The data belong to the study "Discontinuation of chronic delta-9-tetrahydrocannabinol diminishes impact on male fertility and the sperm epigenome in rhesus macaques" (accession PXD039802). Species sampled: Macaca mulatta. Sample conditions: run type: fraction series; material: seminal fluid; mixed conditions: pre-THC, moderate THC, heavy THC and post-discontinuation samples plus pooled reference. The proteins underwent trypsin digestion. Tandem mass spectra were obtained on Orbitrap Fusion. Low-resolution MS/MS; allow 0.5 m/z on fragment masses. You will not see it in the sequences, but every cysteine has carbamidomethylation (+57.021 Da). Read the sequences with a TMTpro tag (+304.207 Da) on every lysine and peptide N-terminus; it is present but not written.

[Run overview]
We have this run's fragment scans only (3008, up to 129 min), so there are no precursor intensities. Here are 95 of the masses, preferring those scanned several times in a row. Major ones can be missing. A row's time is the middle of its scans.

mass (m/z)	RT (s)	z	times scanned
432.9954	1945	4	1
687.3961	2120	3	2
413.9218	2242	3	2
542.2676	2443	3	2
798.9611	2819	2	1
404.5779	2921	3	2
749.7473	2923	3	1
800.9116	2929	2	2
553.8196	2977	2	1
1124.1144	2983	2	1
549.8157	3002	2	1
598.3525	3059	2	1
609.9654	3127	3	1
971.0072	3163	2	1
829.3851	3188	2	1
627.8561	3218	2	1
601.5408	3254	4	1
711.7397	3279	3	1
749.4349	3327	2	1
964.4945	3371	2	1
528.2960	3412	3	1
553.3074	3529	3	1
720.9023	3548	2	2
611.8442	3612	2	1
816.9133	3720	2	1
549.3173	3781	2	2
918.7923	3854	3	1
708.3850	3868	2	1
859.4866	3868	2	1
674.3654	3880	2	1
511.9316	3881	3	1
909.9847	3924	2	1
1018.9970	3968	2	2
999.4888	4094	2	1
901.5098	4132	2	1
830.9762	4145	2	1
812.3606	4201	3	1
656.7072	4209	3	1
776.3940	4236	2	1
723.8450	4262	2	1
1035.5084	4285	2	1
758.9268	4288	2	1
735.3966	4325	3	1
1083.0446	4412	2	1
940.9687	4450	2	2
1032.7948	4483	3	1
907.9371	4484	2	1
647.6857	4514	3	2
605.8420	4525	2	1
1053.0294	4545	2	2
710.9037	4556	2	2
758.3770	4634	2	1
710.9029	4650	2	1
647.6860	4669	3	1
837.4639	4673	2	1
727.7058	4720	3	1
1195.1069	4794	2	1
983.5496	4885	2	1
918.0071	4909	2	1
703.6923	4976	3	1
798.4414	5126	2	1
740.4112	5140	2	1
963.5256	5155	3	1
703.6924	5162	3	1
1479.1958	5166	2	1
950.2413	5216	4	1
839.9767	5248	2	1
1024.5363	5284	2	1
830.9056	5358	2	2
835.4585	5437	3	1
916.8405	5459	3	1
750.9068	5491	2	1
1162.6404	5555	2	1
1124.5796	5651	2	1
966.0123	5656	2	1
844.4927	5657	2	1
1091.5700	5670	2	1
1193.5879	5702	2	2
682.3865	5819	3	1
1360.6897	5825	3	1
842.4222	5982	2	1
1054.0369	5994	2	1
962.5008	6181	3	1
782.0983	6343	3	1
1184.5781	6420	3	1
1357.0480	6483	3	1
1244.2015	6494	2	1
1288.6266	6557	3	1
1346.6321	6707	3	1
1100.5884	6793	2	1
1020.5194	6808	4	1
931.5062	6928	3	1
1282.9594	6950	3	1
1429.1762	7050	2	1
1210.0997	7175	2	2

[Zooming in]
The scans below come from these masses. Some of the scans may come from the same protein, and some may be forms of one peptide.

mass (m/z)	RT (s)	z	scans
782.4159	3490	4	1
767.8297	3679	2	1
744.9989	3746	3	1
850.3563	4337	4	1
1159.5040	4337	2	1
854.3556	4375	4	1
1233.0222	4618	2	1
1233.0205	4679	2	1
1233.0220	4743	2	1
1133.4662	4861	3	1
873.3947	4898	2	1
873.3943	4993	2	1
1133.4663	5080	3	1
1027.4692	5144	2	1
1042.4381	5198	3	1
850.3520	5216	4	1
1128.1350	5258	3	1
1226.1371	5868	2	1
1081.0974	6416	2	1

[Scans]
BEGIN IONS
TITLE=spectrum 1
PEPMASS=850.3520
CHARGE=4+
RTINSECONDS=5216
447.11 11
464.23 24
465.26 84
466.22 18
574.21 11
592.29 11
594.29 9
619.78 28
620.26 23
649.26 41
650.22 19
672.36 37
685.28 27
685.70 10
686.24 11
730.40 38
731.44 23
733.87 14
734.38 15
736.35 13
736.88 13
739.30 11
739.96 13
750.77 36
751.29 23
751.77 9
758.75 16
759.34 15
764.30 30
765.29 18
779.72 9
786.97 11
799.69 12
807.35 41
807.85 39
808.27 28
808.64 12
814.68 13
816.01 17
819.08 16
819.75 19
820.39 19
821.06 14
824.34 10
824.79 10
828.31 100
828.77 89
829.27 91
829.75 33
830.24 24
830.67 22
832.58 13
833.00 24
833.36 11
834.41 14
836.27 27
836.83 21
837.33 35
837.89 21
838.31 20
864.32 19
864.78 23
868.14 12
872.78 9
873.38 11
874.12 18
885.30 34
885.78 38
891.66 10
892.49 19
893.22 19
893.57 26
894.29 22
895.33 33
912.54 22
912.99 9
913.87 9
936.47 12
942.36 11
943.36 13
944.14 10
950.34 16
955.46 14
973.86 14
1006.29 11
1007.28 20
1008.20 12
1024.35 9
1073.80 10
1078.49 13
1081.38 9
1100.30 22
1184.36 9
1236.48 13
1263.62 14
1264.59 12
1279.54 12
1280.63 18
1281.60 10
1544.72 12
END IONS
Annotation: y3 = 464.23, b1 = 465.26, b1 iso1 = 466.22, y4-H2O = 574.21, y4 = 592.29, y5 = 649.26, y5 iso1 = 650.22, b4 = 730.40, b4 iso1 = 731.44, y6 = 764.30, y6 iso1 = 765.29, y12++ = 779.72, y13++ = 828.31, y14++ = 885.78, y7 = 895.33, y15++ = 942.36, y8 = 1024.35, b7 = 1078.49, y17++ = 1081.38, y9 = 1184.36
ID: CPPAYGQCMM[Oxidation]LNPPNYCEMDGQCER (0.80) / CPPAYGQCM[Oxidation]MLNPPNYCEMDGQCER (0.10)
Positional isomers that this scan does not fully resolve.
Source protein: WAP four-disulfide core domain protein 5 (SLPI, A0A5F7ZQ54)

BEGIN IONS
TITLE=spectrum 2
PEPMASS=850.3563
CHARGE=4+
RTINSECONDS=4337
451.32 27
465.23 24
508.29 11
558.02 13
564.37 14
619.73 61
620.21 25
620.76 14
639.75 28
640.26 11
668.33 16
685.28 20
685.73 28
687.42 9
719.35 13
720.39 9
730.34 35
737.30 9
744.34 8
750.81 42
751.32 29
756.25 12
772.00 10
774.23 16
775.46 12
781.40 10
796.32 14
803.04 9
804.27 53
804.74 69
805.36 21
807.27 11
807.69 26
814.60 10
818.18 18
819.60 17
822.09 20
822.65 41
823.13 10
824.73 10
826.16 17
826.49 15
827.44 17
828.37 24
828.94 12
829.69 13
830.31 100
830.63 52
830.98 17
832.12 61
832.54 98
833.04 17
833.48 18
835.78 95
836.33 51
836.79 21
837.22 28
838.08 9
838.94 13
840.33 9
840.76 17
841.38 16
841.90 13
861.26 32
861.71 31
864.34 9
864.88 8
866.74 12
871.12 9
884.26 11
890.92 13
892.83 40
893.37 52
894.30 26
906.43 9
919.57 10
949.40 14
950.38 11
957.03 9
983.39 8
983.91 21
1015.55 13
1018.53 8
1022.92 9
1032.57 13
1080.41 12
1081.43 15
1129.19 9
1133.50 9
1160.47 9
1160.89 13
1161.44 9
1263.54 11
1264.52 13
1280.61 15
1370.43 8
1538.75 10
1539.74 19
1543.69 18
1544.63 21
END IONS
Annotation: b1 = 465.23, b4 = 730.34, b10++ = 750.81, y13++ = 836.33, b12++ = 864.34, b5 or y14++ = 893.37, y16++ = 1015.55, b15++ = 1018.53, y18++ = 1160.89, y22++ = 1370.43
ID: CPPAYGQCMMLNPPNYCEM[Oxidation]DGQCER (0.90)
Source protein: WAP four-disulfide core domain protein 5 (SLPI, A0A5F7ZQ54)

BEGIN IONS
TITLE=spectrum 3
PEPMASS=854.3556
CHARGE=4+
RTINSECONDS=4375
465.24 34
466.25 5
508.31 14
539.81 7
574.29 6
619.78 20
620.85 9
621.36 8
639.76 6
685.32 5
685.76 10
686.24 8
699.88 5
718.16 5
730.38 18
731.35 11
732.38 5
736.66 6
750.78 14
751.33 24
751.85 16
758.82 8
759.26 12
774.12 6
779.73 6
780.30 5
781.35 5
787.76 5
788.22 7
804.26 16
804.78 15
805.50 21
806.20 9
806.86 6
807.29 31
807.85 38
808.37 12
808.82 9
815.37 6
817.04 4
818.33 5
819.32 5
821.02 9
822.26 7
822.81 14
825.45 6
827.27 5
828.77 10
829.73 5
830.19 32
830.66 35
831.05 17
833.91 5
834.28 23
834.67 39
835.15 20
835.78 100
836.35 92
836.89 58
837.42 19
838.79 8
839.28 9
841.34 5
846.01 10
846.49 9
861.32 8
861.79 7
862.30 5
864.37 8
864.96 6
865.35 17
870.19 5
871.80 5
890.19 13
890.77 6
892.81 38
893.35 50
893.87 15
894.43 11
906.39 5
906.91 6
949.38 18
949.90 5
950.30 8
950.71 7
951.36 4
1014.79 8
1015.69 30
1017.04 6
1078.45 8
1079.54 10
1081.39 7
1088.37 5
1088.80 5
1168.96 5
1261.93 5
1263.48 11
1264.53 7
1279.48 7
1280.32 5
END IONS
Against scan 2, this peptide measures about 16.00 Da heavier. Shared peaks include that scan's b1, b4 and y13++. Shifted by that mass, divided by the ion's charge: that scan's y18++ to 1168.96.
Annotation: b1 = 465.24, b1 iso1 = 466.25, b4 = 730.38, b4 iso1 = 731.35, y12++ = 787.76, y13++ = 836.35, b5 or y14++ = 893.35, y15++ = 949.90, b7 = 1078.45, y18++ = 1168.96
ID: CPPAYGQCMM[Oxidation]LNPPNYCEM[Oxidation]DGQCER (0.65) / CPPAYGQCM[Oxidation]MLNPPNYCEM[Oxidation]DGQCER (0.20)
Positional isomers that this scan does not fully resolve.
Source protein: WAP four-disulfide core domain protein 5 (SLPI, A0A5F7ZQ54)

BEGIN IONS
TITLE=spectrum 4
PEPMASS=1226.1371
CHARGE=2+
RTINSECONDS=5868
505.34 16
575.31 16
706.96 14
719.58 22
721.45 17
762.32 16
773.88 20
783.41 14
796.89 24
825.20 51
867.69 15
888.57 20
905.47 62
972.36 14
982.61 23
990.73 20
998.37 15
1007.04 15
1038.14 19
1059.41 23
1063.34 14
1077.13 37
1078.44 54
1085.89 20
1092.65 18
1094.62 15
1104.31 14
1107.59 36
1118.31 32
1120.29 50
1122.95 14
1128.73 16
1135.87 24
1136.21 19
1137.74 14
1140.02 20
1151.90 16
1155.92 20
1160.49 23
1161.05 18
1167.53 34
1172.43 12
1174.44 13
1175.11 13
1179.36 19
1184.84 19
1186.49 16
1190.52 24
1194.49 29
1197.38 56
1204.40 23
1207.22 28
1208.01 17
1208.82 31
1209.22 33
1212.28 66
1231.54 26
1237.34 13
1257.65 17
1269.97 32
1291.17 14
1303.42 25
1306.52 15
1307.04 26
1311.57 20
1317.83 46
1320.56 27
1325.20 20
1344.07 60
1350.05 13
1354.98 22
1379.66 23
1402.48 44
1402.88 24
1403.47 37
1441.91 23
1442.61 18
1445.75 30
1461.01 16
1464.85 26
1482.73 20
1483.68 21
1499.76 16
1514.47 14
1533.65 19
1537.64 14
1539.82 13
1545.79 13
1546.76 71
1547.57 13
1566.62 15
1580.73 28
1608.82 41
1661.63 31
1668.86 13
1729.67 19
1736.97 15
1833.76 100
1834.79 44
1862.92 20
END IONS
Annotation: b2 = 505.34, y5 = 575.31, b4 = 719.58, y14++ = 773.88, b6 = 905.47, y8 = 998.37, b9 = 1194.49, y11 = 1257.65, y13 = 1445.75, y14 = 1546.76, y14 iso1 = 1547.57, y15 = 1661.63, y17 = 1833.76, y17 iso1 = 1834.79
ID: VTITADTSTSTAYMELSSLR (0.90)
Source protein: IGHV1-151*01 (IGHV1-151, A0AA48P8E0)

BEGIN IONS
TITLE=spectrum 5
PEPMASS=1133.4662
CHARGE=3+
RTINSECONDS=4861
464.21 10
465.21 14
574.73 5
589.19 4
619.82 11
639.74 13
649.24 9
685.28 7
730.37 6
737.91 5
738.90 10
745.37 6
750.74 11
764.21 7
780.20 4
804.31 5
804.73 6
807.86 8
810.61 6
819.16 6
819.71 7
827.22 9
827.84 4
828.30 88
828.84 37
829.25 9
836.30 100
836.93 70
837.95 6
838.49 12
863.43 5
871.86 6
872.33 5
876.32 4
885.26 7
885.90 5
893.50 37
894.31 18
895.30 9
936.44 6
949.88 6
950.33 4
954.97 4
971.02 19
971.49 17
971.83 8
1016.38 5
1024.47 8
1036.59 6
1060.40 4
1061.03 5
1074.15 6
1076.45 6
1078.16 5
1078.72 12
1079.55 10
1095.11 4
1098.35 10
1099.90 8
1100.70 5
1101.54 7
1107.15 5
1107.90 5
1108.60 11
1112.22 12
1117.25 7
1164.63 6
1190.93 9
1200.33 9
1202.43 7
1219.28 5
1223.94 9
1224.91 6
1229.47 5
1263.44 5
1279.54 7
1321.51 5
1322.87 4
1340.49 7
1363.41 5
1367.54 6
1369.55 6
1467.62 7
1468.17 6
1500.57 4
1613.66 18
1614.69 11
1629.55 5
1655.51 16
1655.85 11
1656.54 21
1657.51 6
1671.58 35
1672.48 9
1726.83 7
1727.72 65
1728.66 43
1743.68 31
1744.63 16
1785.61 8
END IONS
The same neutral mass as scan 2, in a different charge state, but 9 min later. Shared peaks include that scan's b1, b4, b10++ and y13++.
Annotation: y3 = 464.21, b1 = 465.21, b8++ = 619.82, y5 = 649.24, b4 = 730.37, b10++ = 750.74, y6 = 764.21, y13-H2O++ = 827.22, y13++ = 836.30, y14++ or b5 = 893.50, y15++ = 949.88, y9 = 1200.33, y10 = 1363.41, b9 = 1369.55, y24++ = 1467.62, b10 = 1500.57, b11 = 1613.66, b11 iso1 = 1614.69, y13 = 1671.58, y13 iso1 = 1672.48, b12 = 1727.72, b12 iso1 = 1728.66, y14 = 1785.61
ID: CPPAYGQCMMLNPPNYCEM[Oxidation]DGQCER (0.98)
Source protein: WAP four-disulfide core domain protein 5 (SLPI, A0A5F7ZQ54)

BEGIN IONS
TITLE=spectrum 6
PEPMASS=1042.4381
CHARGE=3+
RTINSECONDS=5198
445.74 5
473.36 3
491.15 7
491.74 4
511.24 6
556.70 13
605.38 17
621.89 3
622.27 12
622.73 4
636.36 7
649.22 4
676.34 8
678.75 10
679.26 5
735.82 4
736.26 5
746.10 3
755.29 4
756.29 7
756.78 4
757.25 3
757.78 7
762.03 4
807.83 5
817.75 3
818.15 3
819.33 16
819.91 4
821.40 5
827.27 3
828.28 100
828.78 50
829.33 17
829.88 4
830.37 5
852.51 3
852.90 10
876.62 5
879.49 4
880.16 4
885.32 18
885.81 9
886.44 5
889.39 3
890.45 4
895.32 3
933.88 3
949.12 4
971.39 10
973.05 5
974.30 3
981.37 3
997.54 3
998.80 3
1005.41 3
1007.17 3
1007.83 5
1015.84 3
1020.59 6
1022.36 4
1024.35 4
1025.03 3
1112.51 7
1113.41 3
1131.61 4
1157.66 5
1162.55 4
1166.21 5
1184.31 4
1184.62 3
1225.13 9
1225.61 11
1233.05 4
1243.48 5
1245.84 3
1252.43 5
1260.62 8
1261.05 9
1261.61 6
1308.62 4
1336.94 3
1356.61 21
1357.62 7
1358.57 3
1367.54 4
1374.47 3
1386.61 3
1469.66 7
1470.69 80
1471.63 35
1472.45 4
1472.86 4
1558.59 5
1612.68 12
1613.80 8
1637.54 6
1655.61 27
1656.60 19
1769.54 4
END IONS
Annotation: b2 = 473.36, b7++ = 556.70, b8++ = 622.27, b3 = 636.36, y5 = 649.22, b4-NH3 = 676.34, b9++ = 678.75, y13-H2O++ = 819.33, b5 = 821.40, y13++ = 828.28, y14++ = 885.32, y7 = 895.32, b14++ = 971.39, b6 = 981.37, y8 = 1024.35, b7 = 1112.51, b7 iso1 = 1113.41, y9 = 1184.31, b8-H2O = 1225.61, b8 = 1243.48, b9 = 1356.61, b9 iso1 = 1357.62, b10 = 1470.69, b10 iso1 = 1471.63, y12 = 1558.59, y13 = 1655.61, y13 iso1 = 1656.60, y14 = 1769.54
ID: PAYGQCMMLNPPNYCEMDGQCER (0.99)
Source protein: WAP four-disulfide core domain protein 5 (SLPI, A0A5F7ZQ54)

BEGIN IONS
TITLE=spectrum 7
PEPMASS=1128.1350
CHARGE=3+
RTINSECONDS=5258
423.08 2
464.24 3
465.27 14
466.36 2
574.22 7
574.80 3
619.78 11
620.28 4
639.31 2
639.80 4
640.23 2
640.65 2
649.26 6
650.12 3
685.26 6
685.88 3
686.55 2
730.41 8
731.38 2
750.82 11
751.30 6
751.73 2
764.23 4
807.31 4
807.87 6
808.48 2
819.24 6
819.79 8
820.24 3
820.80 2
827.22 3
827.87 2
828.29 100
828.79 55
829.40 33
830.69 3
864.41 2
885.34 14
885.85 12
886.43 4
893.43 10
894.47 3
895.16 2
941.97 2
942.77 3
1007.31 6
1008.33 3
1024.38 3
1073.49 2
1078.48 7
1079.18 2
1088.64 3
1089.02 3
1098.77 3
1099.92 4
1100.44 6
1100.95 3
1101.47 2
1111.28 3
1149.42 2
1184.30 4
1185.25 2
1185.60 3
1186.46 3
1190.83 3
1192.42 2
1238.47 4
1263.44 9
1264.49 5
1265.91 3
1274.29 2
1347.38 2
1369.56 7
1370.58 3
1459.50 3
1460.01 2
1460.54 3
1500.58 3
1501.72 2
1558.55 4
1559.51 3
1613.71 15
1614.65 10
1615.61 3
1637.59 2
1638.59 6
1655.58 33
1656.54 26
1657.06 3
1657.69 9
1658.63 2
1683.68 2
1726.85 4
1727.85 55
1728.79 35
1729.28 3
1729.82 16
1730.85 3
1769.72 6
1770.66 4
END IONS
Compared with scan 5, this peptide measures about 15.99 Da lighter. Recurring here: scan 5's b9, b10, b10++, b11, b12, y3, y5 and y6. Moved by the same mass, divided by the ion's charge: that scan's y10 to 1347.38, y13 to 1655.58, y13++ to 828.29, y14 to 1769.72, y15++ to 941.97.
Annotation: y3 = 464.24, b1 = 465.27, b1 iso1 = 466.36, y4-H2O = 574.22, b8++ = 619.78, y5 = 649.26, y5 iso1 = 650.12, b4 = 730.41, b10++ = 750.82, y6 = 764.23, y13++ = 828.29, b12++ = 864.41, y14++ = 885.34, b5 = 893.43, b5 iso1 = 894.47, y15++ = 941.97, y8 = 1024.38, b7 = 1078.48, b8 = 1238.47, y10 = 1347.38, b9 = 1369.56, b9 iso1 = 1370.58, b10 = 1500.58, b10 iso1 = 1501.72, y12 = 1558.55, y12 iso1 = 1559.51, b11 = 1613.71, b11 iso1 = 1614.65, y13-NH3 = 1638.59, y13 = 1655.58, y13 iso1 = 1656.54, b12 = 1727.85, b12 iso1 = 1728.79, y14 = 1769.72, y14 iso1 = 1770.66
ID: CPPAYGQCMMLNPPNYCEMDGQCER (0.99)
Source protein: WAP four-disulfide core domain protein 5 (SLPI, A0A5F7ZQ54)

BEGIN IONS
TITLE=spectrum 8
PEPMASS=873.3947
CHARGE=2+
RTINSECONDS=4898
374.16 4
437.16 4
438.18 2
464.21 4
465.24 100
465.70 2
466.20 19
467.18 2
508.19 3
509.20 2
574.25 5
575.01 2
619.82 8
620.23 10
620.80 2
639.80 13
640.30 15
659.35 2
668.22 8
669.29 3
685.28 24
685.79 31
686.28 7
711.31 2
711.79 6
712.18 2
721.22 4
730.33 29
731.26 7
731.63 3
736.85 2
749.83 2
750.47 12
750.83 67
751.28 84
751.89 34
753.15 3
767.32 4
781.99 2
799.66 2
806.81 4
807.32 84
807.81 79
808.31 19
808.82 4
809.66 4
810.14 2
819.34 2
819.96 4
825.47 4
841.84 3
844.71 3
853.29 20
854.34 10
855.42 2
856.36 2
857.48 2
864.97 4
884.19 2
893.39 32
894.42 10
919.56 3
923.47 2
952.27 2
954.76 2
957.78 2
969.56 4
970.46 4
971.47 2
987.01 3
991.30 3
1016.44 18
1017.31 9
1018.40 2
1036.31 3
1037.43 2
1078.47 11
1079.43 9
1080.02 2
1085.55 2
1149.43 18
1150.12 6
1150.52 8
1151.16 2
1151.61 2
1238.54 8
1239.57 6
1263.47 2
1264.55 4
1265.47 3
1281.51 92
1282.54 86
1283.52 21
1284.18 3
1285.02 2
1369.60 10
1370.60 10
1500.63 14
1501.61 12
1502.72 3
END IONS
Compared with scan 7, the neutral mass is about 1636.61 Da lighter. The peaks in common include that scan's b1, b4, b5, b7, b8, b9 and b10.
Annotation: a1 = 437.16, b1 = 465.24, y4 = 508.19, b3 = 659.35, y5 = 668.22, y5 iso1 = 669.29, b4 = 730.33, b4 iso1 = 731.26, y7 = 853.29, y7 iso1 = 854.34, b5 = 893.39, b5 iso1 = 894.42, y8 = 1016.44, y8 iso1 = 1017.31, b7 = 1078.47, b7 iso1 = 1079.43, b8 = 1238.54, b8 iso1 = 1239.57, y11-NH3 = 1264.55, y11-NH3 iso1 = 1265.47, y11 = 1281.51, y11 iso1 = 1282.54, b9 = 1369.60, b9 iso1 = 1370.60, b10 = 1500.63, b10 iso1 = 1501.61
ID: CPPAYGQCMMLN (0.99)
Source protein: WAP four-disulfide core domain protein 5 (SLPI, A0A5F7ZQ54)

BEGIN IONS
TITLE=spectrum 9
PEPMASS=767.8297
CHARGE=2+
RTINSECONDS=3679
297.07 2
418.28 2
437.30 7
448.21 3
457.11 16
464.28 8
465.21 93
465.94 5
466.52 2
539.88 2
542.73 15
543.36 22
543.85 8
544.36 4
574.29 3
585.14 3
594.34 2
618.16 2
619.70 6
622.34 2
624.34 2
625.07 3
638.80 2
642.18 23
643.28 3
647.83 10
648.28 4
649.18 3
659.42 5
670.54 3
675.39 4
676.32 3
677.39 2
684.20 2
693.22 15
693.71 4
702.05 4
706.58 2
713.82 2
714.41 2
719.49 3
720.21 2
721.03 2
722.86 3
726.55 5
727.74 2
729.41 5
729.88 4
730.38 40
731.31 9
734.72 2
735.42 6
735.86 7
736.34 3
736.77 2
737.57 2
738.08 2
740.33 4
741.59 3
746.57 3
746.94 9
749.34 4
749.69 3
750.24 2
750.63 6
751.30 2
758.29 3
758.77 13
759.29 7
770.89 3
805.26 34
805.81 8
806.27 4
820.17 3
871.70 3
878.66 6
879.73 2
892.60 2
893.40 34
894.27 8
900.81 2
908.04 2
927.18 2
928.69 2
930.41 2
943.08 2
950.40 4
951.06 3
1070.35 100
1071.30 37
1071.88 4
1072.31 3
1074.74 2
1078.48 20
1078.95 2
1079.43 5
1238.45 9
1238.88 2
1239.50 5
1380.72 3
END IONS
Relative to scan 8, the neutral mass is about 211.13 Da lighter. Shared peaks include scan 8's b1, b3, b4, b5, b7 and b8. Shifted by that mass: scan 8's y4 to 297.07 (y2 here), y5 to 457.11 (y3 here), y7 to 642.18 (y5 here), y8 to 805.26 (y6 here), y11 to 1070.35 (y9 here).
Annotation: y2 = 297.07, a1 = 437.30, y3 = 457.11, b1 = 465.21, y4 = 585.14, y5 = 642.18, y5 iso1 = 643.28, b3 = 659.42, b4 = 730.38, b4 iso1 = 731.31, parent-H2O++ = 758.77, y6 = 805.26, b5 = 893.40, b5 iso1 = 894.27, b6 = 950.40, y9 = 1070.35, y9 iso1 = 1071.30, b7 = 1078.48, b8 = 1238.45
ID: CPPAYGQCM[Oxidation]M (0.95)
Source protein: WAP four-disulfide core domain protein 5 (SLPI, A0A5F7ZQ54)

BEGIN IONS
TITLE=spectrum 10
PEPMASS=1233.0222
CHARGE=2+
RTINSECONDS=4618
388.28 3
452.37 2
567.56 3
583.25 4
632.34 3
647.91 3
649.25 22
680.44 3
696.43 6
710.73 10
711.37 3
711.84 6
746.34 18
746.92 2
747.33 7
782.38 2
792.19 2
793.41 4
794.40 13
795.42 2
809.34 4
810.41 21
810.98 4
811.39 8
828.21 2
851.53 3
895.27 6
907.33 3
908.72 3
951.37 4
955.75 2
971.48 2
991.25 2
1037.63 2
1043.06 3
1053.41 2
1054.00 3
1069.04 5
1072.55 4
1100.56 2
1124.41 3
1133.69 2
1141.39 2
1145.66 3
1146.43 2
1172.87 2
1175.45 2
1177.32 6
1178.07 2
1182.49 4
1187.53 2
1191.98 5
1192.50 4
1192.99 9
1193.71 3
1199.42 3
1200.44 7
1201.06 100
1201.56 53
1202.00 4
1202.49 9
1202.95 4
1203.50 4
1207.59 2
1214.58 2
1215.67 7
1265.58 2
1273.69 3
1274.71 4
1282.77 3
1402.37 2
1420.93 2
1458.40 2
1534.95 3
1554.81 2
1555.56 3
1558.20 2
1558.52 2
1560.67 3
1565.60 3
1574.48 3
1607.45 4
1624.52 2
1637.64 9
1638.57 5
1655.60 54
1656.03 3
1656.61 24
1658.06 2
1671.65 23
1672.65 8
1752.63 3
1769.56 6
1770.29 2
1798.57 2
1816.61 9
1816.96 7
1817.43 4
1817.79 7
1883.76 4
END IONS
Compared with scan 6, the neutral mass is about 660.26 Da lighter. The peaks in common include that scan's y5, y7, y12, y13 and y14. Shifted by that mass: scan 6's b7 to 452.37 (b1 here), b8 to 583.25 (b2 here), b9 to 696.43 (b3 here), b10 to 810.41 (b4 here).
Annotation: b1 = 452.37, b2 = 583.25, y5 = 649.25, b3 = 696.43, y6-H2O = 746.34, a4 = 782.38, b4-NH3 = 793.41, b4 = 810.41, y7 = 895.27, b7-H2O = 1100.56, y12 = 1558.52, y13-H2O = 1637.64, y13 = 1655.60, y14-NH3 = 1752.63, y14 = 1769.56, b12 = 1816.61
ID: M[Oxidation]MLNPPNYCEMDGQCER (0.80) / MM[Oxidation]LNPPNYCEMDGQCER (0.10)
Positional isomers that this scan does not fully resolve.
Source protein: WAP four-disulfide core domain protein 5 (SLPI, A0A5F7ZQ54)

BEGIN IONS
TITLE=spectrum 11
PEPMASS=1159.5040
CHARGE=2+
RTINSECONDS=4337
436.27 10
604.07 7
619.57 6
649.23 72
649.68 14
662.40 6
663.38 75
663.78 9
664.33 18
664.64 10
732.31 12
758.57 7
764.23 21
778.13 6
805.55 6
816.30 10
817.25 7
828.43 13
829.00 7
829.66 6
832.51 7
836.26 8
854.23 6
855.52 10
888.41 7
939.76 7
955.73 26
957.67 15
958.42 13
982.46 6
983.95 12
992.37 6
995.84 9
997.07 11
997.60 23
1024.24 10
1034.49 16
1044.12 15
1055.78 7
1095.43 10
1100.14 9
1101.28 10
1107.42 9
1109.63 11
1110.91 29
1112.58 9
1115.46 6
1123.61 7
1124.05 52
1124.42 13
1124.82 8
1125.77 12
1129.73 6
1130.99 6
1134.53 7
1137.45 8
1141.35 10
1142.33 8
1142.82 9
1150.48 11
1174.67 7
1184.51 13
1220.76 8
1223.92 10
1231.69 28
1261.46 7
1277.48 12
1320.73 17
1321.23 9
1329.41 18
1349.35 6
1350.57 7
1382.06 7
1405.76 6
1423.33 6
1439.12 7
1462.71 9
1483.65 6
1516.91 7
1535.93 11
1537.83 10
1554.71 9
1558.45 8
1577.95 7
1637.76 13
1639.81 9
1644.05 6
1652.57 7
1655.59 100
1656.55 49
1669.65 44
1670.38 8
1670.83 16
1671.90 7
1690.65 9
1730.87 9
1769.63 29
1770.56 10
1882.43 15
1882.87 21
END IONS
Relative to scan 6, this peptide measures about 807.30 Da lighter. Recurring here: scan 6's y5, y8, y9, y12, y13, y13++ and y14. Shifted by that mass: that scan's b8 to 436.27 (b1 here), b10 to 663.38 (b3 here).
Annotation: b1 = 436.27, y5 = 649.23, b3 = 663.38, a4 = 732.31, y6 = 764.23, y13++ = 828.43, y8 = 1024.24, b7 = 1134.53, parent-H2O++ = 1150.48, y9 = 1184.51, b8-NH3 = 1277.48, y10-H2O = 1329.41, b9-H2O = 1405.76, b10 = 1554.71, y12 = 1558.45, y13 = 1655.59, y13 iso1 = 1656.55, b11 = 1669.65, y14 = 1769.63, y14 iso1 = 1770.56, y15 = 1882.87
ID: MLNPPNYCEMDGQCER (0.99)
Source protein: WAP four-disulfide core domain protein 5 (SLPI, A0A5F7ZQ54)

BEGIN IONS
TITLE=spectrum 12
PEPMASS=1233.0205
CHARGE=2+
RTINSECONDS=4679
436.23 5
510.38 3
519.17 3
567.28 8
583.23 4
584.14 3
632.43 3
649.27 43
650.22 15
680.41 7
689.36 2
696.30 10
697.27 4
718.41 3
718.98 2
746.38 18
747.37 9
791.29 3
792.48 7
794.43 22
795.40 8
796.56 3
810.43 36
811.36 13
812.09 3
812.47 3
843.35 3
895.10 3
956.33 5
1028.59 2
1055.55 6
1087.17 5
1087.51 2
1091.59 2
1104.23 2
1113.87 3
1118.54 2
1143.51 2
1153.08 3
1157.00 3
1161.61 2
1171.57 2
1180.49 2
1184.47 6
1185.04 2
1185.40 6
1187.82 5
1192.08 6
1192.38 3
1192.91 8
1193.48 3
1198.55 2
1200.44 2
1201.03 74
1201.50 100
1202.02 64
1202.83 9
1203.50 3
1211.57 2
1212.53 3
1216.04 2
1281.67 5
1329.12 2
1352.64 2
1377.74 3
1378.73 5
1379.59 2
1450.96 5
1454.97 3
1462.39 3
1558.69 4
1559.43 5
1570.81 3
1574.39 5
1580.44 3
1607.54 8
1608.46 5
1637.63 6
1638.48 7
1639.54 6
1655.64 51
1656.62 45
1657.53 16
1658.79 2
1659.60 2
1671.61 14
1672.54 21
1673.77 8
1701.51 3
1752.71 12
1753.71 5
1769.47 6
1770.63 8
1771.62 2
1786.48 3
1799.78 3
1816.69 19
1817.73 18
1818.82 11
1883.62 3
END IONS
Annotation: b1 = 436.23, b2 = 583.23, y5 = 649.27, y5 iso1 = 650.22, b3 = 696.30, b3 iso1 = 697.27, y6-H2O = 746.38, y6-H2O iso1 = 747.37, b4-H2O = 792.48, b4 = 810.43, b4 iso1 = 811.36, b7 = 1118.54, y9 = 1184.47, b8 = 1281.67, y12 = 1558.69, b10 = 1570.81, y13-H2O = 1637.63, y13 = 1655.64, y13 iso1 = 1656.62, y14-NH3 = 1752.71, y14-NH3 iso1 = 1753.71, b12-NH3 = 1799.78, b12 = 1816.69, b12 iso1 = 1817.73
ID: MM[Oxidation]LNPPNYCEMDGQCER (0.45) / M[Oxidation]MLNPPNYCEMDGQCER (0.20)
Positional isomers that this scan does not fully resolve.
Source protein: WAP four-disulfide core domain protein 5 (SLPI, A0A5F7ZQ54), if the peptide is right

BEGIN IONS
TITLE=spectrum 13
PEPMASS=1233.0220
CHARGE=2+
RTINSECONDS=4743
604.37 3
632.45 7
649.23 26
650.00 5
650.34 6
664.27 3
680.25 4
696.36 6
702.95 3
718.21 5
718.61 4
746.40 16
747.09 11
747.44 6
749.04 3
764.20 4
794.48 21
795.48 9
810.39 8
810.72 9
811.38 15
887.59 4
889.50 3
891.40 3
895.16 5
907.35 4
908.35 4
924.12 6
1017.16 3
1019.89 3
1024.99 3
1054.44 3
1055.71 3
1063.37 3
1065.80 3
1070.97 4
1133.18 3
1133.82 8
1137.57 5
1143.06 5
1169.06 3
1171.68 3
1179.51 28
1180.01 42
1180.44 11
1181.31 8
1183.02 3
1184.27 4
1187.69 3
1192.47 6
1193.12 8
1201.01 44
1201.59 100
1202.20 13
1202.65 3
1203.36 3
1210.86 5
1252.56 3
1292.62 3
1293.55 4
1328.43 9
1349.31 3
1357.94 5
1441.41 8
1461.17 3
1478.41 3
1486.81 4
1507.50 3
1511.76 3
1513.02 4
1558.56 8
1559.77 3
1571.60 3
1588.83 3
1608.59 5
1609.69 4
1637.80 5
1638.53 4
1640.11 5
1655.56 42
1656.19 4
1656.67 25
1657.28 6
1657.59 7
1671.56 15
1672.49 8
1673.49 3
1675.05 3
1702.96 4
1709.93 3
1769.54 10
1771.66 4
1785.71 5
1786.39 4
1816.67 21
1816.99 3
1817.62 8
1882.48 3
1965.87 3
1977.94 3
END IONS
Relative to scan 11, this peptide measures about 147.04 Da heavier. The peaks in common include scan 11's y5, y6, y12, y13 and y14. Moved by the same mass: scan 11's b3 to 810.39 (b4 here), b11 to 1816.67 (b12 here).
Annotation: y5 = 649.23, b3 = 696.36, y6 = 764.20, b4 = 810.39, b5-H2O = 889.50, b5 = 907.35, y12 = 1558.56, y13-NH3 = 1638.53, y13 = 1655.56, y14 = 1769.54, b12 = 1816.67
ID: M[Oxidation]MLNPPNYCEMDGQCER (0.75) / MM[Oxidation]LNPPNYCEMDGQCER (0.20)
Positional isomers that this scan does not fully resolve.
Source protein: WAP four-disulfide core domain protein 5 (SLPI, A0A5F7ZQ54)

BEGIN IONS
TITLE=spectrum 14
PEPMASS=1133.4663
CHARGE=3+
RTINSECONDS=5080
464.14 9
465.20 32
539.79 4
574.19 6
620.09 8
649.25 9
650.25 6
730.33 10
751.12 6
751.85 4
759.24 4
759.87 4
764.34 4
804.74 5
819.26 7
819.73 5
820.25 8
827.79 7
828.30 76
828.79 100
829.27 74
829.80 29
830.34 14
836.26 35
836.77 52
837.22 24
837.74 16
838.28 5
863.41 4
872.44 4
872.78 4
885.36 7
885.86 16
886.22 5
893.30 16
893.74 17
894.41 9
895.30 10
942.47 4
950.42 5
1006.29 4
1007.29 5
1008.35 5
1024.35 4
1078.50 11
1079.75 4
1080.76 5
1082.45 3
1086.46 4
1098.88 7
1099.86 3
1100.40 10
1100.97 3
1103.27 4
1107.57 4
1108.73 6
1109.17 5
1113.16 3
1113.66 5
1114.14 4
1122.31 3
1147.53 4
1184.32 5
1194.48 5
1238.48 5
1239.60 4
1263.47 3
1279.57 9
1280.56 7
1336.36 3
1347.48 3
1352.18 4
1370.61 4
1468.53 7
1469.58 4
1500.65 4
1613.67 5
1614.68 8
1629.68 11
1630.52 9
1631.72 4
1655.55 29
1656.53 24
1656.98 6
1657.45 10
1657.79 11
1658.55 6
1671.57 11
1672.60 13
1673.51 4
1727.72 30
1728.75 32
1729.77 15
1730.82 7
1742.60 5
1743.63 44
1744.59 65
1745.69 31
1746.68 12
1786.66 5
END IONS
Same precursor as scan 5, but 4 min later. A modification may sit on another residue here, which would move the fragments between the two sites. Shared peaks include that scan's b1, b4, y3, y5 and y6.
Annotation: y3 = 464.14, b1 = 465.20, y4-H2O = 574.19, y5 = 649.25, b4 = 730.33, y6 = 764.34, y13++ = 828.79, b12++ = 872.44, y14++ = 885.36, b5 = 893.30, y7 = 895.30, b6 = 950.42, y8 = 1024.35, b7 = 1078.50, y9 = 1184.32, b8 = 1238.48, b8 iso1 = 1239.60, y10 = 1347.48, y22++ = 1370.61, b11 = 1629.68, b11 iso1 = 1630.52, y13 = 1655.55, y13 iso1 = 1656.53, b12 = 1743.63
ID: CPPAYGQCMM[Oxidation]LNPPNYCEMDGQCER (0.55) / CPPAYGQCM[Oxidation]MLNPPNYCEMDGQCER (0.45)
Positional isomers that this scan does not fully resolve.
Source protein: WAP four-disulfide core domain protein 5 (SLPI, A0A5F7ZQ54)

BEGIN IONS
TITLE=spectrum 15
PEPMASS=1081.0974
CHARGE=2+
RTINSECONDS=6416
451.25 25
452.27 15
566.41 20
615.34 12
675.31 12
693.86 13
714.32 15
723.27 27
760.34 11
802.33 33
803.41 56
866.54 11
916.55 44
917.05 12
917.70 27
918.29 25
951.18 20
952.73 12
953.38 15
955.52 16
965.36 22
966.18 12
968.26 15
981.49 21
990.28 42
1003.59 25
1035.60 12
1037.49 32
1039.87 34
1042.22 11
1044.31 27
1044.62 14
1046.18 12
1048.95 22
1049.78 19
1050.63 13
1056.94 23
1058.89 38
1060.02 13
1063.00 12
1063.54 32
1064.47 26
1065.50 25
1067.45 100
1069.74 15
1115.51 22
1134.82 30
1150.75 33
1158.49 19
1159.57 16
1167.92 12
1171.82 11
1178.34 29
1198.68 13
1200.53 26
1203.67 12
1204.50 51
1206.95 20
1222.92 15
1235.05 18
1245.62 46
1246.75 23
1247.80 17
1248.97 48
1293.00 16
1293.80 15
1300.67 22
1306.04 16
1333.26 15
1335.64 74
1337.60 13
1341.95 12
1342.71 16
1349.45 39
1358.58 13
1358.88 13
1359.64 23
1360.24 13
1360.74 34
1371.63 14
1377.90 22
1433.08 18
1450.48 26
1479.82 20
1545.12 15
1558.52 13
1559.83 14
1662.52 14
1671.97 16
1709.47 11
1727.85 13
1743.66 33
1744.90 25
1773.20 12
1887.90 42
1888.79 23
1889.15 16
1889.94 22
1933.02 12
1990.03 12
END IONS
Annotation: b3 = 675.31, y6-NH3 = 714.32, y7 = 802.33, b4 = 803.41, b5 = 916.55, b6 = 1003.59, y9 = 1044.31, y10 = 1158.49, y10 iso1 = 1159.57, y11 = 1245.62, y11 iso1 = 1246.75, b9-NH3 = 1342.71, y12 = 1358.58, b9 = 1359.64, b12 = 1671.97, y15 = 1743.66, b14 = 1887.90, b14 iso1 = 1888.79
ID: IQEQISNLEAQITDVR (0.90)
Source protein: Keratin, type I cytoskeletal 9 (KRT9, P35527, Homo sapiens) (or a close relative), a common contaminant

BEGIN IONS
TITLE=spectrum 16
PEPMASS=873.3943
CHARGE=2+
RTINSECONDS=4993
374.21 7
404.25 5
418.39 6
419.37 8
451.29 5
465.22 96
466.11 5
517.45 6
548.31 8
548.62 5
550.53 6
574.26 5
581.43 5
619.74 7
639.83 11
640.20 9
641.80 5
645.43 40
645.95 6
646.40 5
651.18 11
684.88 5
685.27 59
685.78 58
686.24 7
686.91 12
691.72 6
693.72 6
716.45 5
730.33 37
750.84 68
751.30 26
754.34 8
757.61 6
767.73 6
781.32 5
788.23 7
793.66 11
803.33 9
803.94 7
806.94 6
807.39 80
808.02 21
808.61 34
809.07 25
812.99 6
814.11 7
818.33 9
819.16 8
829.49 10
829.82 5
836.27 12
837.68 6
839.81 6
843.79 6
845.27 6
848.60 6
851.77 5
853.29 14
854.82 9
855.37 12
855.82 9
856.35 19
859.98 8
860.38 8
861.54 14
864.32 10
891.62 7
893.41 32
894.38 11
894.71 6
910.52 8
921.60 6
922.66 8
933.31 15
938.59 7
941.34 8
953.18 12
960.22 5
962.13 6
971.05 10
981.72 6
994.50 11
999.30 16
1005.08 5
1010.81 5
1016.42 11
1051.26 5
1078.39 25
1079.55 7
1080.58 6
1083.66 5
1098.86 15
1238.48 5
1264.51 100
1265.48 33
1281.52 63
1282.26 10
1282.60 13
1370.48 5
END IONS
The same precursor as scan 8, but 2 min later. Shared peaks include that scan's b1, b4, b5, b7, b8, y7, y8 and y11.
Annotation: b1 = 465.22, b1 iso1 = 466.11, y5-NH3 = 651.18, b4 = 730.33, y7-NH3 = 836.27, y7 = 853.29, parent-H2O++ = 864.32, b5 = 893.41, b5 iso1 = 894.38, y8-NH3 = 999.30, y8 = 1016.42, b7 = 1078.39, b7 iso1 = 1079.55, b8 = 1238.48, y11-NH3 = 1264.51, y11-NH3 iso1 = 1265.48, y11 = 1281.52
ID: CPPAYGQCMMLN (0.80)
Source protein: WAP four-disulfide core domain protein 5 (SLPI, A0A5F7ZQ54), if the peptide is right

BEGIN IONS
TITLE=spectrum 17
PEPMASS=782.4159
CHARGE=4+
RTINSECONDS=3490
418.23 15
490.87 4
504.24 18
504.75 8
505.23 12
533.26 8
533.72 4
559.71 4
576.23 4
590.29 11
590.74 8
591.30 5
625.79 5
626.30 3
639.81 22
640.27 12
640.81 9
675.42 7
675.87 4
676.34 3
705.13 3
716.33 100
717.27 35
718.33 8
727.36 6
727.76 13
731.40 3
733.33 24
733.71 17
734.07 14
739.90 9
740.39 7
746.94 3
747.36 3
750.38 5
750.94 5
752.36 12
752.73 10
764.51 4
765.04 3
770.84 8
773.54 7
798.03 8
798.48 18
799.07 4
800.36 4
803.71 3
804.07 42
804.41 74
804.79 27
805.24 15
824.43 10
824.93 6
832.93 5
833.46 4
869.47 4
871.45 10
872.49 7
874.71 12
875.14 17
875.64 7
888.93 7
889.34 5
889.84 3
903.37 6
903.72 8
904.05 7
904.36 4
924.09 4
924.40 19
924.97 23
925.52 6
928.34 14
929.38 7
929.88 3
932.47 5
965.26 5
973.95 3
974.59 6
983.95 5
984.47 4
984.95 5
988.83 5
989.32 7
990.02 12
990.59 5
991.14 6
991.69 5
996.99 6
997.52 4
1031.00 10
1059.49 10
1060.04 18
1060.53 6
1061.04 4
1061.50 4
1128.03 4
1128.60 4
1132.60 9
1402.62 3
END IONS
Annotation: no ion series assigned
ID: no reliable match

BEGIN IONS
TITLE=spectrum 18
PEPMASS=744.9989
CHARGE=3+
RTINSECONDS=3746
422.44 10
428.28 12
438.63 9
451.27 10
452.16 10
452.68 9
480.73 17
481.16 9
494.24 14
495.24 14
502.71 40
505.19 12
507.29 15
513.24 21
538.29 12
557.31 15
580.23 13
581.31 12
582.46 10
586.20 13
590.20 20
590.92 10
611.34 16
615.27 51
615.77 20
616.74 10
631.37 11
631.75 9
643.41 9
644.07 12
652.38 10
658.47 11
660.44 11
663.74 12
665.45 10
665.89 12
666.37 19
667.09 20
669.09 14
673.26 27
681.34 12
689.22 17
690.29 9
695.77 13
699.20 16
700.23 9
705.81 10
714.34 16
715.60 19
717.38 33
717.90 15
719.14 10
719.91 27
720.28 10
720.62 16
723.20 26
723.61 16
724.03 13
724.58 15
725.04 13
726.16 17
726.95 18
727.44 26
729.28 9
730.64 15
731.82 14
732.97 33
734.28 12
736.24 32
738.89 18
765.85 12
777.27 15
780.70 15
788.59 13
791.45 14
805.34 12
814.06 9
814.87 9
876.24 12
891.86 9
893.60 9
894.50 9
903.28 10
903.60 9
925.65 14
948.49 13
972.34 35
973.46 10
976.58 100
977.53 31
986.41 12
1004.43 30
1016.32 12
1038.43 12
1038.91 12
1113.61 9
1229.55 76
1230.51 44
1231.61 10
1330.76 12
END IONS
Annotation: b4++ = 452.16, b5++ = 502.71, b2 = 580.23, y10++ = 615.27, b7++ = 631.37, y11++ = 665.89, y5 = 673.26, b3 = 717.38, b13++ = 948.49, y8 = 972.34, y8 iso1 = 973.46, b5-H2O = 986.41, b5 = 1004.43, y10 = 1229.55, y10 iso1 = 1230.51
ID: CDHWTPCPSDTYAYR (0.99)
Source protein: Beta-secretase 2 (BACE2, F6YPC0)

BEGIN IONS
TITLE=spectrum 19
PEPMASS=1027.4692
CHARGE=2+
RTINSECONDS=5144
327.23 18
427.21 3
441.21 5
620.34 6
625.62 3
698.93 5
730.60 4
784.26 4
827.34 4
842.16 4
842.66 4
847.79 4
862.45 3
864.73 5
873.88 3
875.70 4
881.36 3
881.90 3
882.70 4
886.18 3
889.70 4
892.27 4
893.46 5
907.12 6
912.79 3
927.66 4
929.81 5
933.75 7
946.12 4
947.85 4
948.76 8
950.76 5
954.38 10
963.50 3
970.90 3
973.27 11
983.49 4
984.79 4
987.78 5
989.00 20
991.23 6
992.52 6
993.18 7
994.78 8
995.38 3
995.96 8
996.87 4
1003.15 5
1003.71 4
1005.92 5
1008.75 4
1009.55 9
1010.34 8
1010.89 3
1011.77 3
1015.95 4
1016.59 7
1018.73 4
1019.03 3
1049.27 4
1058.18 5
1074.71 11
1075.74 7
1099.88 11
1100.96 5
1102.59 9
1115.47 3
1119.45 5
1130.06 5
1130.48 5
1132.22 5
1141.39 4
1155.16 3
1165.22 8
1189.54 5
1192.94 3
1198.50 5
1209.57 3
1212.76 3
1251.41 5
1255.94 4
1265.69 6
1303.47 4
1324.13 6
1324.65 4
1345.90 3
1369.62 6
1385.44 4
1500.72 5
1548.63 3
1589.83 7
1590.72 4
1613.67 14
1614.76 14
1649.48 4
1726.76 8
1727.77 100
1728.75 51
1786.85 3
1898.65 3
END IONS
Compared with scan 8, this peptide measures about 308.15 Da heavier. The peaks in common include scan 8's b4, b5, b9 and b10. Moved by the same mass: that scan's y8 to 1324.65 (y11 here), y11 to 1589.83 (y14 here).
Annotation: y3 = 327.23, y4 = 441.21, b4 = 730.60, b5 = 893.46, y11 = 1324.65, b9 = 1369.62, b10 = 1500.72, y14 = 1589.83, y14 iso1 = 1590.72, b11 = 1613.67, b11 iso1 = 1614.76, b12 = 1727.77, b12 iso1 = 1728.75
ID: CPPAYGQCMMLNPPN (0.98)
Source protein: WAP four-disulfide core domain protein 5 (SLPI, A0A5F7ZQ54)

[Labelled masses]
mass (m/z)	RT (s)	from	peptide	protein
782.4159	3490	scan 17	unassigned	-
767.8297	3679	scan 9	CPPAYGQCM[Oxidation]M	SLPI
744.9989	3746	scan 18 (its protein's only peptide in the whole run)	CDHWTPCPSDTYAYR	BACE2 (rests on one peptide)
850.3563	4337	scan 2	CPPAYGQCMMLNPPNYCEM[Oxidation]DGQCER	SLPI
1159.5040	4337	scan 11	MLNPPNYCEMDGQCER	SLPI
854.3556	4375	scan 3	CPPAYGQCMM[Oxidation]LNPPNYCEM[Oxidation]DGQCER (site uncertain)	SLPI
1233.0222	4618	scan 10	M[Oxidation]MLNPPNYCEMDGQCER (site uncertain)	SLPI
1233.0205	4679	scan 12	MM[Oxidation]LNPPNYCEMDGQCER (only a guess)	SLPI, if the peptide is right
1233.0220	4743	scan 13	M[Oxidation]MLNPPNYCEMDGQCER (site uncertain)	SLPI
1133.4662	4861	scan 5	CPPAYGQCMMLNPPNYCEM[Oxidation]DGQCER	SLPI
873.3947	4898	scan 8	CPPAYGQCMMLN	SLPI
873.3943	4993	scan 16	CPPAYGQCMMLN (uncertain)	SLPI, if the peptide is right
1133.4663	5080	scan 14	CPPAYGQCMM[Oxidation]LNPPNYCEMDGQCER (site uncertain)	SLPI
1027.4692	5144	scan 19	CPPAYGQCMMLNPPN	SLPI
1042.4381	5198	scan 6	PAYGQCMMLNPPNYCEMDGQCER	SLPI
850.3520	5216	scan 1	CPPAYGQCMM[Oxidation]LNPPNYCEMDGQCER (site uncertain)	SLPI
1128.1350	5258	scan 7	CPPAYGQCMMLNPPNYCEMDGQCER	SLPI
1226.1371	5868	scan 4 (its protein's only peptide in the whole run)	VTITADTSTSTAYMELSSLR	IGHV1-151 (rests on one peptide)
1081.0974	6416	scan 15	IQEQISNLEAQITDVR	KRT9 of Homo sapiens (or a close relative), a contaminant

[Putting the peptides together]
- Scans 1, 2, 3, 5, 6, 7, 8, 9, 10, 11, 13, 14 and 19: 7 peptides of WAP four-disulfide core domain protein 5 (SLPI, A0A5F7ZQ54). These scans cover residues 89-113 of its 132 residues. Scans 12 and 16 may belong here too.